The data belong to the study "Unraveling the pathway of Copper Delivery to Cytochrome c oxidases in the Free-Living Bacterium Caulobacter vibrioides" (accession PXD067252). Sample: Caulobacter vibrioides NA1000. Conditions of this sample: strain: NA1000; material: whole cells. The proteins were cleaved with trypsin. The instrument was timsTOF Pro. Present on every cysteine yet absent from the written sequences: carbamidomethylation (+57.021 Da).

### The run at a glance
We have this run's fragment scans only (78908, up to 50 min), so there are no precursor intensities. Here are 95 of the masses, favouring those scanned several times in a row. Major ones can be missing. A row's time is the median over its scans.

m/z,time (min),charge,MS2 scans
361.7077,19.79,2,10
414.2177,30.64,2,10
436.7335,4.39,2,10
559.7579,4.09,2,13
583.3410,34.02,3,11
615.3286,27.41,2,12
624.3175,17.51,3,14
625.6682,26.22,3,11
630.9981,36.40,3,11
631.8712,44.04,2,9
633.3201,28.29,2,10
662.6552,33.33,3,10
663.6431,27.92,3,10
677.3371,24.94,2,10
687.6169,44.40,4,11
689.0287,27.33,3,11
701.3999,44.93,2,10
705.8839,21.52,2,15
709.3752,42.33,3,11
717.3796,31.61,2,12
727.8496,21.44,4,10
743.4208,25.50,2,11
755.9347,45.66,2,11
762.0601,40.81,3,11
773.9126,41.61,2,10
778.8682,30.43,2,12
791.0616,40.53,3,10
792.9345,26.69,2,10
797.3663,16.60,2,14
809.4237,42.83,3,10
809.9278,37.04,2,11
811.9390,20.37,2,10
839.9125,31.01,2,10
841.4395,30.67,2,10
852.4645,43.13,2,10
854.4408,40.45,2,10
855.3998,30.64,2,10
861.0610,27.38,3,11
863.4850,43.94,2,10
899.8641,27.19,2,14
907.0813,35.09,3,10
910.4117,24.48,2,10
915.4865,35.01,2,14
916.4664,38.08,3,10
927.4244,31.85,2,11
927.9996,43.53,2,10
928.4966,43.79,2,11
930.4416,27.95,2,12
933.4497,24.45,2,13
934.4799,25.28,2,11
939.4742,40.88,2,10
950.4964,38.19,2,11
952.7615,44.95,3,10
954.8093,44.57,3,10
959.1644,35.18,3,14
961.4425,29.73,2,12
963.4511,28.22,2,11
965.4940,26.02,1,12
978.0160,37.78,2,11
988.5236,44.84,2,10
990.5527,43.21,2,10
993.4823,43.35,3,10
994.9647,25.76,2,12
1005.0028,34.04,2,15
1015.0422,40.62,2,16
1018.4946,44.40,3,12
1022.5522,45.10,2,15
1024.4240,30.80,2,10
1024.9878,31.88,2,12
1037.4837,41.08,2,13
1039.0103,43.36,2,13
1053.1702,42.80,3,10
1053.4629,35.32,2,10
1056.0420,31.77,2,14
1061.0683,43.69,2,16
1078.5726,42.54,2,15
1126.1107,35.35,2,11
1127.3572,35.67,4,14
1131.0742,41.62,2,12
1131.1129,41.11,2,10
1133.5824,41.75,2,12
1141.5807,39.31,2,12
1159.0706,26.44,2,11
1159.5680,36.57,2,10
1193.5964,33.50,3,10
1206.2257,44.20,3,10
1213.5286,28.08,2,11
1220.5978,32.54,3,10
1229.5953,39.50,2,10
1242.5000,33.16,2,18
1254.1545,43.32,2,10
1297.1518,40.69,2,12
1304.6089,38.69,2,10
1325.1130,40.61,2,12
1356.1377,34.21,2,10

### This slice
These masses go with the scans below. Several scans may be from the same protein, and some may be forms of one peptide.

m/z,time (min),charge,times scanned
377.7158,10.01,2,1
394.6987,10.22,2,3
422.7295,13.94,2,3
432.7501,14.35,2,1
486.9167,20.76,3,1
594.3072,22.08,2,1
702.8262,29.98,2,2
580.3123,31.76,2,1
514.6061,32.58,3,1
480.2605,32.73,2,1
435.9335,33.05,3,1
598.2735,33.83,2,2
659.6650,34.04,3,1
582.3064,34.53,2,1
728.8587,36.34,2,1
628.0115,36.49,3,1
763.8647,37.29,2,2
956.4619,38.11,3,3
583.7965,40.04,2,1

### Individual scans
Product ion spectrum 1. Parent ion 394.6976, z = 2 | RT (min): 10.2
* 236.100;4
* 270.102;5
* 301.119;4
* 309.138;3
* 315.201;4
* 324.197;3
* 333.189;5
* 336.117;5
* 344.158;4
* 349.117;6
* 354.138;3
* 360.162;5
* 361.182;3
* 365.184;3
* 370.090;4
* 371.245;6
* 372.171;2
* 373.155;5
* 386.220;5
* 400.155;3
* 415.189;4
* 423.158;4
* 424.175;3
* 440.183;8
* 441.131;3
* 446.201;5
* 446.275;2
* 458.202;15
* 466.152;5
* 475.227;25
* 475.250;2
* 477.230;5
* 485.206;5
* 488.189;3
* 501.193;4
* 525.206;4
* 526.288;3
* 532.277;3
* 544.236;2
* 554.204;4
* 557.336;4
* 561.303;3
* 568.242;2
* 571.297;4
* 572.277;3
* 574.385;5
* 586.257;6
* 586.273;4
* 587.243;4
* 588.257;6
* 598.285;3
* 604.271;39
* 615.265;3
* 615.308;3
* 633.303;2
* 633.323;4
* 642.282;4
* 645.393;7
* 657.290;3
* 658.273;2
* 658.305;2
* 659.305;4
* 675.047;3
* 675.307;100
Interpretation: IAENGER
Estimated confidence: 0.98
Peak labels:
y3-NH3+	344.16
y3+	361.18
y4-NH3+	458.20
y4+	475.23
y5-H2O+	586.26
y5-NH3+	587.24
y5+	604.27
y6-H2O+	657.29
y6-NH3+	658.27
y6+	675.31

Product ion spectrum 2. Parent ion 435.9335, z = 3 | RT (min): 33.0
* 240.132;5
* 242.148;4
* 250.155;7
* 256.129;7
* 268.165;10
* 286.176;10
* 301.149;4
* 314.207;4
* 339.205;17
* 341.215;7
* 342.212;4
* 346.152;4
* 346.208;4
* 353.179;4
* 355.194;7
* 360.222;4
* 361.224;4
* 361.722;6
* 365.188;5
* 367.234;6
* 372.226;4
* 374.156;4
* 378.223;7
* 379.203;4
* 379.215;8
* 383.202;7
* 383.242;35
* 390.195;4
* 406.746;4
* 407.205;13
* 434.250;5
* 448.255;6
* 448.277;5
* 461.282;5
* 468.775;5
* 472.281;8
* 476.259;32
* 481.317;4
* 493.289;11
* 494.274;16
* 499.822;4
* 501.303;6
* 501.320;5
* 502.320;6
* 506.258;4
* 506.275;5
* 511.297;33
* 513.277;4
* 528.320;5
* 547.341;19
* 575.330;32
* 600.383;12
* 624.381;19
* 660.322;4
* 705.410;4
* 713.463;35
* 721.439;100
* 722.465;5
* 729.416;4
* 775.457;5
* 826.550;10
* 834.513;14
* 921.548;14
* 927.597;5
Interpretation: VVSVSIPIQHVK
Estimated confidence: 0.99
Peak labels:
int IQ	242.15
b3-H2O+	268.17
b3+	286.18
int PIQ	339.21
y6++	361.22
b4-H2O+	367.23
y3+	383.24
y8++	461.28
b5+	472.28
int PIQH	476.26
y4-H2O+	493.29
y4-NH3+	494.27
y4+	511.30
int PIQHV	575.33
y5+	624.38
y6+	721.44
y7+	834.51
y8+	921.55

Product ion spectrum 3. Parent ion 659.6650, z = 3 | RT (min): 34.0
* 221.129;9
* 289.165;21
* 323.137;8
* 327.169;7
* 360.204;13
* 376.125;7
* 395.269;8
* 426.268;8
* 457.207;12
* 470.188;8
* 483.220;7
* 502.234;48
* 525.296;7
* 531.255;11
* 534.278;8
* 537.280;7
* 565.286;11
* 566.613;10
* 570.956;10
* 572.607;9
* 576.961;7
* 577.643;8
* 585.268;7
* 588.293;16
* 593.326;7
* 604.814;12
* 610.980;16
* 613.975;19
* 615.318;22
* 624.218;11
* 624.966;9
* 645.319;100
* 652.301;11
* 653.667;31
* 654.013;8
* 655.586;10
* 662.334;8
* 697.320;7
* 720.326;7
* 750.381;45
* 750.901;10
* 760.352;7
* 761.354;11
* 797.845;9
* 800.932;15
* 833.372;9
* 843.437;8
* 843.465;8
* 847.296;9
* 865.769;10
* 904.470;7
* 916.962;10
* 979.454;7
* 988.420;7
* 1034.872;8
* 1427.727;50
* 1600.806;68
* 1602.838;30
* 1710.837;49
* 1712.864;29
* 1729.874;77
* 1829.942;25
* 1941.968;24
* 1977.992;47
Interpretation: FTQTAAQLLDKDGPMAGGR
Estimated confidence: 0.99
Peak labels:
a2+	221.13
y3+	289.17
y4+	360.20
y10++	502.23
b5-H2O+	531.26
y16+++	534.28
y17+++	576.96
y6+	588.29
y12++	615.32
y7+	645.32
precursor-H2O+++	653.67
y15++	750.38
y8+	760.35
b8-H2O+	843.44
y16+	1600.81
y17-H2O+	1710.84
y18+	1829.94

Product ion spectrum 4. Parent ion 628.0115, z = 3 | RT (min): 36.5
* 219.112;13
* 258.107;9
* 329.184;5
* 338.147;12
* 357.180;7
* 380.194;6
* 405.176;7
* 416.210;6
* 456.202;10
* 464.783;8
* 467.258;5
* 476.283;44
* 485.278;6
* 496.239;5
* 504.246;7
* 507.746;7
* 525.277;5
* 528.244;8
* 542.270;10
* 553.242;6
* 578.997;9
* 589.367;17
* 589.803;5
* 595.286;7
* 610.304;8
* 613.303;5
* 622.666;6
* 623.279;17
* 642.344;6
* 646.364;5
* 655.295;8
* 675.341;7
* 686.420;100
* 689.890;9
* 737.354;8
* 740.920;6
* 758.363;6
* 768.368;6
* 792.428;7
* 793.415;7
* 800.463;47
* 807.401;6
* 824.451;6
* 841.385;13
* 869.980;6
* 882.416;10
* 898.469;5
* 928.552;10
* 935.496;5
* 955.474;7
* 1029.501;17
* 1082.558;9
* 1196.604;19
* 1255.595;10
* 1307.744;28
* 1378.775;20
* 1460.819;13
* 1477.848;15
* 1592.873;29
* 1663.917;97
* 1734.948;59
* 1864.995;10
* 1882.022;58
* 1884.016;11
Interpretation: FAADVAHEIKNPLTSIR
Estimated confidence: 0.99
Peak labels:
b2+	219.11
int AAD	258.11
int AHE	338.15
int HEI	380.19
b4+	405.18
y8++	464.78
y4+	476.28
b5+	504.25
y5+	589.37
b11-H2O++	589.80
y6+	686.42
y12++	689.89
y7+	800.46
b8+	841.39
y8+	928.55
b10+	1082.56
b11+	1196.60
y11+	1307.74
y12+	1378.78
y13-NH3+	1460.82
y13+	1477.85
y14+	1592.87
y15+	1663.92
y16+	1734.95
precursor+	1882.02

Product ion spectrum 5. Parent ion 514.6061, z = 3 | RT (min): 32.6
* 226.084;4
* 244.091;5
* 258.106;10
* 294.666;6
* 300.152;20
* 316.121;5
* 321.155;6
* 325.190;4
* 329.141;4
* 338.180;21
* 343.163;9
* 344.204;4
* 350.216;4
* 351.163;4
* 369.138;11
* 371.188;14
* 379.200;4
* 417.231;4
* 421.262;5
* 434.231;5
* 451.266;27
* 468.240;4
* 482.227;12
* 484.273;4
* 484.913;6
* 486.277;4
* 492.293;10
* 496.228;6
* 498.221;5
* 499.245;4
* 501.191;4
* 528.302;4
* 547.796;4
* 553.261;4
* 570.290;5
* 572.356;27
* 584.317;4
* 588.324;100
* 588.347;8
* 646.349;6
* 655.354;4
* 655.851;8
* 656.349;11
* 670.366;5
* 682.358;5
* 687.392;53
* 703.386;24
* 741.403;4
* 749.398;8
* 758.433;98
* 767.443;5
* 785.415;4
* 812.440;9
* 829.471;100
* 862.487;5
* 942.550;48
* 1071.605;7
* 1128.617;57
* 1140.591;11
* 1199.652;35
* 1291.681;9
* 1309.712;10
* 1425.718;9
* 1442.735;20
Interpretation: VDQAGELAAVHIYR
Estimated confidence: 0.99
Peak labels:
int DQ	244.09
y4++	294.67
y2-NH3+	321.16
y2+	338.18
b3+	343.16
y5++	344.20
int VHI	350.22
y3+	451.27
y4+	588.32
y12-H2O++	655.35
y12-NH3++	655.85
y12-NH3++ iso1	656.35
y5-NH3+	670.37
y5+	687.39
y6-NH3+	741.40
y6+	758.43
y7-NH3+	812.44
y7+	829.47
y8+	942.55
y9+	1071.61
y10+	1128.62
y11+	1199.65
y12-H2O+	1309.71
y13-NH3+	1425.72
y13+	1442.74

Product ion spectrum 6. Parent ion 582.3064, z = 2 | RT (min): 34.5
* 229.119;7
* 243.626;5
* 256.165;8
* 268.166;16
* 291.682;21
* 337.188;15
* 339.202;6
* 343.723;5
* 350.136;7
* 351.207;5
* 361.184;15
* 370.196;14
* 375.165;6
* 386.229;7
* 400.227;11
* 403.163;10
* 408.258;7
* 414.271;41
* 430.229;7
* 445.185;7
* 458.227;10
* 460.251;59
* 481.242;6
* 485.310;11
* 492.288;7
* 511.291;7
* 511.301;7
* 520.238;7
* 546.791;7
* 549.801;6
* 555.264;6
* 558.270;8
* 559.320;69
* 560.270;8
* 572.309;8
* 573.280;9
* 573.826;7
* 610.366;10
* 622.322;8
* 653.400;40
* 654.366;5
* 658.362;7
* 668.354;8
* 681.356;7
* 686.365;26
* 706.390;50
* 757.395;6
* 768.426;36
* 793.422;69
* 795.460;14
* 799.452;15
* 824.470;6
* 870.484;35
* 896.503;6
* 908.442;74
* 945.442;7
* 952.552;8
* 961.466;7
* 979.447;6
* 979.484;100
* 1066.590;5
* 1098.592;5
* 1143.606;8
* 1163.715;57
Interpretation: ALADSFVVADR
Estimated confidence: 0.99
Peak labels:
b3+	256.17
int DSF	350.14
y3+	361.18
a5+	430.23
b5+	458.23
y4+	460.25
y9-H2O++	481.24
y10++	546.79
y5+	559.32
y6+	706.39
y7+	793.42
y8+	908.44
y9-H2O+	961.47
y9+	979.48

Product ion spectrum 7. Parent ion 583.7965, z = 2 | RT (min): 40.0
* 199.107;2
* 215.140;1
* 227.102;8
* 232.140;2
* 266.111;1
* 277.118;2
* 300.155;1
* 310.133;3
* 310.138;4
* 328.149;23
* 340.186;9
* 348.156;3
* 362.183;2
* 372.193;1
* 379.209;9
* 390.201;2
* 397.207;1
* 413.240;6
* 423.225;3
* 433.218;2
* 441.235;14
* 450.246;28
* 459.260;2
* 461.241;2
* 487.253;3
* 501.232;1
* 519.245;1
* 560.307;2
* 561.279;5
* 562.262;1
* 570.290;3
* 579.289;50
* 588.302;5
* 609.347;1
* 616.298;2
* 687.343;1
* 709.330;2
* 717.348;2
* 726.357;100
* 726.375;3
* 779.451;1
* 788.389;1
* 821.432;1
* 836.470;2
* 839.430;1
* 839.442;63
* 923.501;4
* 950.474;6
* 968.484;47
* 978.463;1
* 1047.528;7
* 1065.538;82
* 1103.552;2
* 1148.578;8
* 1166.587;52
Interpretation: TPELFEAFGR
Estimated confidence: 0.99
Peak labels:
b2+	199.11
int PE	227.10
y2+	232.14
int FE	277.12
a3+	300.16
b3-H2O+	310.14
b3+	328.15
int PEL	340.19
int FEA	348.16
y3-NH3+	362.18
int ELF-H2O	372.19
y3+	379.21
int ELF	390.20
a4+	413.24
b4-H2O+	423.23
y4-NH3+	433.22
b4+	441.24
y4+	450.25
int LFEA	461.24
int PELF	487.25
int ELFE	519.25
a5+	560.31
y5-H2O+	561.28
y5-NH3+	562.26
b5-H2O+	570.29
y5+	579.29
b5+	588.30
int PELFE	616.30
y6-NH3+	709.33
b6+	717.35
y6+	726.36
b7+	788.39
y7-H2O+	821.43
y7+	839.44
y8-H2O+	950.47
y8+	968.48
y9-H2O+	1047.53
y9+	1065.54
precursor+	1166.59
Probable second peptide in the scan: NMSGGIAFLMK, 2+, precursor 584.80. Ions: y5+ 609.35, y7+ 779.45, y8+ 836.47, y9+ 923.50

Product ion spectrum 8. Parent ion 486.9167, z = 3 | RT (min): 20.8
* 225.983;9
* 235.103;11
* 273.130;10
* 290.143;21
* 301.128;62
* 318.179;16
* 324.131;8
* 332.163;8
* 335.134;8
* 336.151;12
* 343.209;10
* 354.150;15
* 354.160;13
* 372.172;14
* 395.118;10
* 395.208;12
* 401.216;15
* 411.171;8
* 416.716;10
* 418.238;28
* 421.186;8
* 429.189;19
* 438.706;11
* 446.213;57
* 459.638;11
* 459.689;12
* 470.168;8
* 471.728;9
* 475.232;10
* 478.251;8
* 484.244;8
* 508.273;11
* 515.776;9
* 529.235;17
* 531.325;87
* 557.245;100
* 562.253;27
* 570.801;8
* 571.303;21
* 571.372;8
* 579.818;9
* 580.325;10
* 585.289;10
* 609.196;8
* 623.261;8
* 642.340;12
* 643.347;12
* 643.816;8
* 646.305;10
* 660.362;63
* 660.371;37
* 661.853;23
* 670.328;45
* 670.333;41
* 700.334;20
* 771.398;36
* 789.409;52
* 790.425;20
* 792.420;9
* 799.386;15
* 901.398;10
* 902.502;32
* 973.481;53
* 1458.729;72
Interpretation: HYAGQIEELKDR
Estimated confidence: 0.99
Peak labels:
a2+	273.13
y2+	290.14
b2+	301.13
b3-H2O+	354.16
b3+	372.17
y6++	395.21
y3-NH3+	401.22
b4-H2O+	411.17
y3+	418.24
b4+	429.19
y8++	515.78
y4+	531.33
b5+	557.25
y10-H2O++	570.80
y10-NH3++	571.30
y10++	579.82
b10++	585.29
a6+	642.34
y5-NH3+	643.35
y5+	660.37
b6+	670.33
y6-H2O+	771.40
y6+	789.41
b7+	799.39
y7+	902.50
precursor+	1458.73

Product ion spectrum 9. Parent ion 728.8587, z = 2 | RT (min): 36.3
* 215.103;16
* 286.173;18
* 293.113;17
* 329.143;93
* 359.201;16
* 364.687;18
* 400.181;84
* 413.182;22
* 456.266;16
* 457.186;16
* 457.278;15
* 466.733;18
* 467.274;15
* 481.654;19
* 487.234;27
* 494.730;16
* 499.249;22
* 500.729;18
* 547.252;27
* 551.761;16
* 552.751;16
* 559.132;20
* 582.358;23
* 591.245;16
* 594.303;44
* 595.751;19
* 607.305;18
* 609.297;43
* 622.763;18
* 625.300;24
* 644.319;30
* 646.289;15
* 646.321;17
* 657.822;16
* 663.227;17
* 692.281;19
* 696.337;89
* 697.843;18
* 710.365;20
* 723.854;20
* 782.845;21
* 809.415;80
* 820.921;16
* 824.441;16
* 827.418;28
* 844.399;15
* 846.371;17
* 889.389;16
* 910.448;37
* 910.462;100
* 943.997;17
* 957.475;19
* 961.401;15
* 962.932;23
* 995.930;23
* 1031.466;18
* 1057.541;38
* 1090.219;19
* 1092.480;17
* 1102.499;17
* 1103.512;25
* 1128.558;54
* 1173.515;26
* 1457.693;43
Interpretation: AEQAFTLSETGFR
Estimated confidence: 0.99
Peak labels:
b3+	329.14
b4+	400.18
b5+	547.25
y5+	609.30
y6+	696.34
y7+	809.42
y8+	910.46
y9+	1057.54
y10+	1128.56

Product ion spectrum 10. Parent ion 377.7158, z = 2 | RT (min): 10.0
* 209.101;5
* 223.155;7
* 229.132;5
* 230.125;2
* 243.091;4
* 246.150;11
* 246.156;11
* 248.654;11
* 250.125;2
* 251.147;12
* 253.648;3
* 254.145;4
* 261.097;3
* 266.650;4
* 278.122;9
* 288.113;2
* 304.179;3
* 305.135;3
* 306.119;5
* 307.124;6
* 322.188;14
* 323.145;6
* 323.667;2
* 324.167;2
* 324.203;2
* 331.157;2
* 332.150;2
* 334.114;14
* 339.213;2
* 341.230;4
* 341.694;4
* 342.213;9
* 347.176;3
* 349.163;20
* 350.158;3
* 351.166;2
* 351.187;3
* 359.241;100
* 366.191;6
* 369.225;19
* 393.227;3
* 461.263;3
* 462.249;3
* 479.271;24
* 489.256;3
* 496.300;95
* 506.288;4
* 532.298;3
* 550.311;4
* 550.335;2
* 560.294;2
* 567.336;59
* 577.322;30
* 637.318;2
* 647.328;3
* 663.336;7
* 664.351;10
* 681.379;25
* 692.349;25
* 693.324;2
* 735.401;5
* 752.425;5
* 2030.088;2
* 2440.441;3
Interpretation: none found

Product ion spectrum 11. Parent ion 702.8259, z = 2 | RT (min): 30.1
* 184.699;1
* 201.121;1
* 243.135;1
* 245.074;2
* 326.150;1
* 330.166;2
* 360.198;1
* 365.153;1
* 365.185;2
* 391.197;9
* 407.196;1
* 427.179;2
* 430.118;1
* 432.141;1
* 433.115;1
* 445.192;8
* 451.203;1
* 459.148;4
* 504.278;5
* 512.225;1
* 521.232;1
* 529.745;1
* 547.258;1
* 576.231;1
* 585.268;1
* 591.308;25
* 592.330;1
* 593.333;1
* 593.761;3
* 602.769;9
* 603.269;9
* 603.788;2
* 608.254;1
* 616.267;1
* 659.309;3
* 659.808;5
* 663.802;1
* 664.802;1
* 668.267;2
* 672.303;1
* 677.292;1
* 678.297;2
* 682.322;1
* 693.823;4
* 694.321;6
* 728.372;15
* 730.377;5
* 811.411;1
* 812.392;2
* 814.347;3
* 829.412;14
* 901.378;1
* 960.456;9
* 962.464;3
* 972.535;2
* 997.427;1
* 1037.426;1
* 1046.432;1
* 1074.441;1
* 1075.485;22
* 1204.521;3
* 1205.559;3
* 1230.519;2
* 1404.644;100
Interpretation: SLEDMTHSLSER
Estimated confidence: 0.99
Peak labels:
b2+	201.12
int LE	243.14
int ED	245.07
b3+	330.17
y3+	391.20
b4-H2O+	427.18
b4+	445.19
y4+	504.28
b5+	576.23
y5+	591.31
y10-H2O++	593.76
y10++	602.77
y10++ iso1	603.27
y11++	659.31
y11++ iso1	659.81
b6+	677.29
precursor-H2O++	693.82
precursor-NH3++	694.32
y6+	728.37
y7-H2O+	811.41
y7-NH3+	812.39
b7+	814.35
y7+	829.41
b8+	901.38
y8+	960.46
y9+	1075.49
y10+	1204.52
b11+	1230.52
precursor+	1404.64

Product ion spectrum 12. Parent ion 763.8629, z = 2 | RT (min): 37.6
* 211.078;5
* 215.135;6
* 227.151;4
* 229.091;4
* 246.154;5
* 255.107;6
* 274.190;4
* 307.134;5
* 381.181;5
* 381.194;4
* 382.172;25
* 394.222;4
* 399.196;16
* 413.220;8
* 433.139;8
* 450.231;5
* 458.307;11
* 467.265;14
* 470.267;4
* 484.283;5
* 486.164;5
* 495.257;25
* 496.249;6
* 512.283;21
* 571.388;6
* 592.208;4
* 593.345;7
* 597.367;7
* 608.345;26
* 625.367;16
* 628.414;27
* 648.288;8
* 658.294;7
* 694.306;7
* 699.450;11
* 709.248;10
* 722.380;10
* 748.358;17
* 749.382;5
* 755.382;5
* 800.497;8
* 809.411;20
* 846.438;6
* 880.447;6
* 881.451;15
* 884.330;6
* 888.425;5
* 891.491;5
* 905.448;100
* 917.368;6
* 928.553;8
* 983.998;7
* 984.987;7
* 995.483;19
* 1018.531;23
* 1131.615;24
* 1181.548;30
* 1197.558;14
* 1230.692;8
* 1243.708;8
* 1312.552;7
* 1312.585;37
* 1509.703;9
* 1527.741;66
Interpretation: TLMGEDASESLFAR
Estimated confidence: 0.99
Peak labels:
b2+	215.14
y2+	246.15
y5+	593.35
y12-NH3++	648.29
y6+	722.38
y7+	809.41
y8+	880.45
y9+	995.48
y11+	1181.55
y12+	1312.59

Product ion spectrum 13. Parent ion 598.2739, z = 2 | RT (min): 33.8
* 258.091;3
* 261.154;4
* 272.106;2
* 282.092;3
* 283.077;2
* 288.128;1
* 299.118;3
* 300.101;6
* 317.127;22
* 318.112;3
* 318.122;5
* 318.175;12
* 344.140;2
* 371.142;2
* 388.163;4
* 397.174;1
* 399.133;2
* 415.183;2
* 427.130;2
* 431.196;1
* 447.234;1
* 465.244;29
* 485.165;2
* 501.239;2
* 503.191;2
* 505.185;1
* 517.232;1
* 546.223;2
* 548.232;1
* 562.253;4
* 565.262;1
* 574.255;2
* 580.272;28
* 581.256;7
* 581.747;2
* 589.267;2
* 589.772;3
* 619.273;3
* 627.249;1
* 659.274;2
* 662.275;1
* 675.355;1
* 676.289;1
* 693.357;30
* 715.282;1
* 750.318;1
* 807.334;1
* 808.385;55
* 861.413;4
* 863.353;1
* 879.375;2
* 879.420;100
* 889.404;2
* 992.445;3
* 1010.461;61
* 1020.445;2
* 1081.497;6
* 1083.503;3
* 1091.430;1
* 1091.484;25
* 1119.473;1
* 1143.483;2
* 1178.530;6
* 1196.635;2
Interpretation: NAMADLDFGGGK
Estimated confidence: 0.99
Peak labels:
y3+	261.15
b3-H2O+	299.12
b3-NH3+	300.10
b3+	317.13
int MAD	318.11
y4+	318.18
b4-NH3+	371.14
b4+	388.16
int ADLD	415.18
int MADL	431.20
y5+	465.24
b5+	503.19
y6+	580.27
precursor-H2O++	589.27
precursor-H2O++ iso1	589.77
y7+	693.36
y8+	808.39
y9-H2O+	861.41
y9+	879.42
y10-H2O+	992.45
y10+	1010.46
y11+	1081.50

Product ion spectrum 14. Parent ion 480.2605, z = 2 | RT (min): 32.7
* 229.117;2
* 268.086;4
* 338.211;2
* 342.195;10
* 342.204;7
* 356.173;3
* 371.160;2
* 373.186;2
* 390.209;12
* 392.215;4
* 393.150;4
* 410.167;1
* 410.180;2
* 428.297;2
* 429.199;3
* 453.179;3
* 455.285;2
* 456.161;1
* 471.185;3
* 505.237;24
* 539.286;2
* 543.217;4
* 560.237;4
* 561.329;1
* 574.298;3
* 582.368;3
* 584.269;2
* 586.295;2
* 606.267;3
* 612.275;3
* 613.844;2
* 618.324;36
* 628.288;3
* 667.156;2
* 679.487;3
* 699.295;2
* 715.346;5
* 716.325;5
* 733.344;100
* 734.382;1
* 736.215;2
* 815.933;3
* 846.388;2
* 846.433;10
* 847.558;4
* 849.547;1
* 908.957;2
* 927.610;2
Interpretation: unassigned

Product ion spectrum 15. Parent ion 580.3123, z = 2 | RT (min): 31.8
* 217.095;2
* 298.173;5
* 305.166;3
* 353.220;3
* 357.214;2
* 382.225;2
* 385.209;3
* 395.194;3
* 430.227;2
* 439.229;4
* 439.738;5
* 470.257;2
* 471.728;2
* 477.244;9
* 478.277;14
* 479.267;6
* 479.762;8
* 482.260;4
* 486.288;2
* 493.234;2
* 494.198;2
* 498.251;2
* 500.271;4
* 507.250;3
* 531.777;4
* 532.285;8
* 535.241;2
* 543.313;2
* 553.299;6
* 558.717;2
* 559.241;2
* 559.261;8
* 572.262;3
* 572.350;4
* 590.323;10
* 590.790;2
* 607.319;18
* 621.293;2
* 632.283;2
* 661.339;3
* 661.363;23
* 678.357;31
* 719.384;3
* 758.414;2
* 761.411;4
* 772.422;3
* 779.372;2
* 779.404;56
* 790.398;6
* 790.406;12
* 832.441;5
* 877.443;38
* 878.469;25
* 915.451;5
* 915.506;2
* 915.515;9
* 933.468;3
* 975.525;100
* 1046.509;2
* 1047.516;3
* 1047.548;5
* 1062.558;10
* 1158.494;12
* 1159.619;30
Interpretation: PSPVTAEGVFR
Estimated confidence: 0.99
Peak labels:
int SPVT	385.21
y8++	439.74
y4+	478.28
b5+	482.26
y10++	531.78
b6+	553.30
y5+	607.32
y6+	678.36
y7+	779.40
y8+	878.47
y9+	975.53
y10+	1062.56

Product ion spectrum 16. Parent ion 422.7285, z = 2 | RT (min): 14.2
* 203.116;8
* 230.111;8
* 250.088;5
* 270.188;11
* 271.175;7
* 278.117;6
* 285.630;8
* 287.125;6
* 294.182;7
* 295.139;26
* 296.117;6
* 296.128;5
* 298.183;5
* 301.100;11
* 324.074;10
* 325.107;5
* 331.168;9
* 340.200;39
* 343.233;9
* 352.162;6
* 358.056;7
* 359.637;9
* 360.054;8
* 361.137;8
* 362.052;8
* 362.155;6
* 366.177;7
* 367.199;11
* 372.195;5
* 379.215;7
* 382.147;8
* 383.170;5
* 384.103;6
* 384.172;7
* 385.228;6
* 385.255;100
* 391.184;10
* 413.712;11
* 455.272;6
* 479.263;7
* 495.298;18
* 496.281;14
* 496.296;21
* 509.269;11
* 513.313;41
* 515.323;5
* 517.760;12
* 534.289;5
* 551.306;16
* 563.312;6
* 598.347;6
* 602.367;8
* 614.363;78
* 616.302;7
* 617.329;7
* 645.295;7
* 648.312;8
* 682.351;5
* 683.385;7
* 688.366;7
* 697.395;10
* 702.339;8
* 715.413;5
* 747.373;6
Interpretation: ETTQPIR
Estimated confidence: 0.99
Peak labels:
y2-NH3+	271.18
y3+	385.26
y4-NH3+	496.28
y4+	513.31
y5+	614.36
y6-H2O+	697.40
y6+	715.41

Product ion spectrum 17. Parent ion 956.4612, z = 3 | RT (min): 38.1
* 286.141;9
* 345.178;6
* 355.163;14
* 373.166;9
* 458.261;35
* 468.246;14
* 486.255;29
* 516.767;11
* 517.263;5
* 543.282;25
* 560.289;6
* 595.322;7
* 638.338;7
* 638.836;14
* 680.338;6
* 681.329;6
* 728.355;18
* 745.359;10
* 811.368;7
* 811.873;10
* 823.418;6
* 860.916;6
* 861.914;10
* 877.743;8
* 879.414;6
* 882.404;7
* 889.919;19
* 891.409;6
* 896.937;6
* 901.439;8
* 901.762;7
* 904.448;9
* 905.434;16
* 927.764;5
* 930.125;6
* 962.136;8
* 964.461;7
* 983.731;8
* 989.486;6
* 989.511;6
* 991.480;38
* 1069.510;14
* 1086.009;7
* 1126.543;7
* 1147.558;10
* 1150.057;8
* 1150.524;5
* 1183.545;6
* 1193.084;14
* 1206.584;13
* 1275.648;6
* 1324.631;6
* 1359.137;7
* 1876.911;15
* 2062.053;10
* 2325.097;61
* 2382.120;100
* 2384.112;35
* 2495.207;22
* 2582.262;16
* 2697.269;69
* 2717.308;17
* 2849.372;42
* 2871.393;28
Interpretation: AVDSLGGQYWTAEDVGVSPSDLESTRK
Estimated confidence: 0.90
Peak labels:
b3+	286.14
a4+	345.18
b4-H2O+	355.16
b4+	373.17
a5+	458.26
y8++	468.25
b5+	486.26
y9++	516.77
b6+	543.28
y10++	560.29
y12++	638.34
b8+	728.36
b9+	891.41
y12+	1275.65
y21+	2325.10
y22+	2382.12
y23+	2495.21
y24+	2582.26
y25+	2697.27

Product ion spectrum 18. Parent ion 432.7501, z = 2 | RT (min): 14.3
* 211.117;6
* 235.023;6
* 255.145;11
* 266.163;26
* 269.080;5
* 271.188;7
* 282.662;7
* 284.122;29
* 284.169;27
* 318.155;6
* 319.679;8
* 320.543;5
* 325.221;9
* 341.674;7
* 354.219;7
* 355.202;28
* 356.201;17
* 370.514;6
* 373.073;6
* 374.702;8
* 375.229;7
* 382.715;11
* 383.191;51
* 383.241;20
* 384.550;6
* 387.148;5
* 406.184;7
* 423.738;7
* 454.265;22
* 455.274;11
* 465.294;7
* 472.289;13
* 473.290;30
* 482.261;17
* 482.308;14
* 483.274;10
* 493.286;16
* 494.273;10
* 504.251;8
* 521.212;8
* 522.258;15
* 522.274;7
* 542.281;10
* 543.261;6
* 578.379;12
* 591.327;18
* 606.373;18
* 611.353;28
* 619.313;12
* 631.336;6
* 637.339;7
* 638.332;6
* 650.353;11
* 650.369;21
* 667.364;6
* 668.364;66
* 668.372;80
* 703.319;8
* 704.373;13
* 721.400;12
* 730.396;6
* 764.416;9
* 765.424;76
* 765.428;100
Interpretation: VPGEVVHK
Estimated confidence: 0.99
Peak labels:
y2-H2O+	266.16
int PGE	284.12
y2+	284.17
y7-NH3++	374.70
b4+	383.19
y3+	383.24
a5+	454.27
b5+	482.26
y4+	482.31
y5+	611.35
y6+	668.37
y7+	765.42

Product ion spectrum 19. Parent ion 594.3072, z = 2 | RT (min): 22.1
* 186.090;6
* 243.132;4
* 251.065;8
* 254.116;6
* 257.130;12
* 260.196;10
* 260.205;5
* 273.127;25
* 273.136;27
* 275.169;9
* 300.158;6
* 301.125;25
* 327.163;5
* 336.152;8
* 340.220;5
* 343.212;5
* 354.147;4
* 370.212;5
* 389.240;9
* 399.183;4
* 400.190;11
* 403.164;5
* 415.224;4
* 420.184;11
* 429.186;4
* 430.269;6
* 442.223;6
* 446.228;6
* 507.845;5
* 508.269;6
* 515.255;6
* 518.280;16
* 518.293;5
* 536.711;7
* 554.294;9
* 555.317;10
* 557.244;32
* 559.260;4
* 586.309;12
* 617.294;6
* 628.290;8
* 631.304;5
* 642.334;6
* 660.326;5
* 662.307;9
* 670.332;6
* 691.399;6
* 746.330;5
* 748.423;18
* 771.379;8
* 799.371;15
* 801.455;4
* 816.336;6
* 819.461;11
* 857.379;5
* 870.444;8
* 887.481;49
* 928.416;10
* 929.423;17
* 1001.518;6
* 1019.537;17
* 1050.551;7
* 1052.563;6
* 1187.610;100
Relative to scan 8, this peptide measures about 271.13 Da lighter. Recurring here: scan 8's b2+, b4+, b5+, b6+ and b7+. Shifted by that mass: that scan's y4+ to 260.20 (y2+ here), y5+ to 389.24 (y3+ here), y6+ to 518.28 (y4+ here).
Interpretation: HYAGQIEELK
Estimated confidence: 0.99
Peak labels:
y2+	260.20
a2+	273.14
b2+	301.13
y3+	389.24
b7++	400.19
int YAGQ	420.18
b4+	429.19
y4+	518.28
b5+	557.24
a6+	642.33
b6+	670.33
a7+	771.38
b7+	799.37
y8-NH3+	870.44
y8+	887.48
b8+	928.42
y9+	1050.55
precursor+	1187.61

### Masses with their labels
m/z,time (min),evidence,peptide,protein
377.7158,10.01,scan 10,not assigned,-
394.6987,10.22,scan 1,IAENGER,chvG
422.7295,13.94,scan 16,ETTQPIR,murB
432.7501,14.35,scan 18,VPGEVVHK,ADP-heptose--LPS heptosyltransferase (A0A0H3C4G4)
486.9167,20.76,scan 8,HYAGQIEELKDR,coq7
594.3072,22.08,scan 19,HYAGQIEELK,coq7
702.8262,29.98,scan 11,SLEDMTHSLSER,chvG
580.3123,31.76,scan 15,PSPVTAEGVFR,Glutamate dehydrogenase/leucine dehydrogenase (A0A0H3CBC2)
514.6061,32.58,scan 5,VDQAGELAAVHIYR,coq7
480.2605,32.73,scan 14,not assigned,-
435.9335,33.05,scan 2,VVSVSIPIQHVK,chvG
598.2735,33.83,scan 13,NAMADLDFGGGK,Glutamate dehydrogenase/leucine dehydrogenase (A0A0H3CBC2)
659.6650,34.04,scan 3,FTQTAAQLLDKDGPMAGGR,ADP-heptose--LPS heptosyltransferase (A0A0H3C4G4)
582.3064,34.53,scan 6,ALADSFVVADR,chvG
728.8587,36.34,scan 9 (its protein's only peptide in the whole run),AEQAFTLSETGFR,Aldose 1-epimerase (A0A0H3CCA0) (rests on one peptide)
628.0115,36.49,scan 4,FAADVAHEIKNPLTSIR,chvG
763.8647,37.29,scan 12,TLMGEDASESLFAR,ABC-2 type transport system permease protein (A0A0H3C6Q8)
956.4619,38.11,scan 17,AVDSLGGQYWTAEDVGVSPSDLESTRK,Glutamate dehydrogenase/leucine dehydrogenase (A0A0H3CBC2)
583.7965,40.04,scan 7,TPELFEAFGR,Glutamate dehydrogenase/leucine dehydrogenase (A0A0H3CBC2)

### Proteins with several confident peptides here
- Scans 1, 2, 4, 6 and 11: 5 peptides of histidine kinase (chvG, A0A0H3C4S8). These scans cover residues 117-127, 181-199, 285-296 and 303-319 of its 534 residues.
- Scans 3 and 18: 2 peptides of ADP-heptose--LPS heptosyltransferase (CCNA_00390, A0A0H3C4G4). These scans cover residues 109-116 and 179-197 of its 404 residues.
- Scans 5, 8 and 19: 3 peptides of 3-demethoxyubiquinol 3-hydroxylase (coq7, A0A0H3C8N7). These scans cover residues 24-37 and 121-132 of its 186 residues.
- Scans 7, 13, 15 and 17: 4 peptides of Glutamate dehydrogenase/leucine dehydrogenase (CCNA_02164, A0A0H3CBC2). These scans cover residues 69-80, 92-128 and 146-156 of its 353 residues.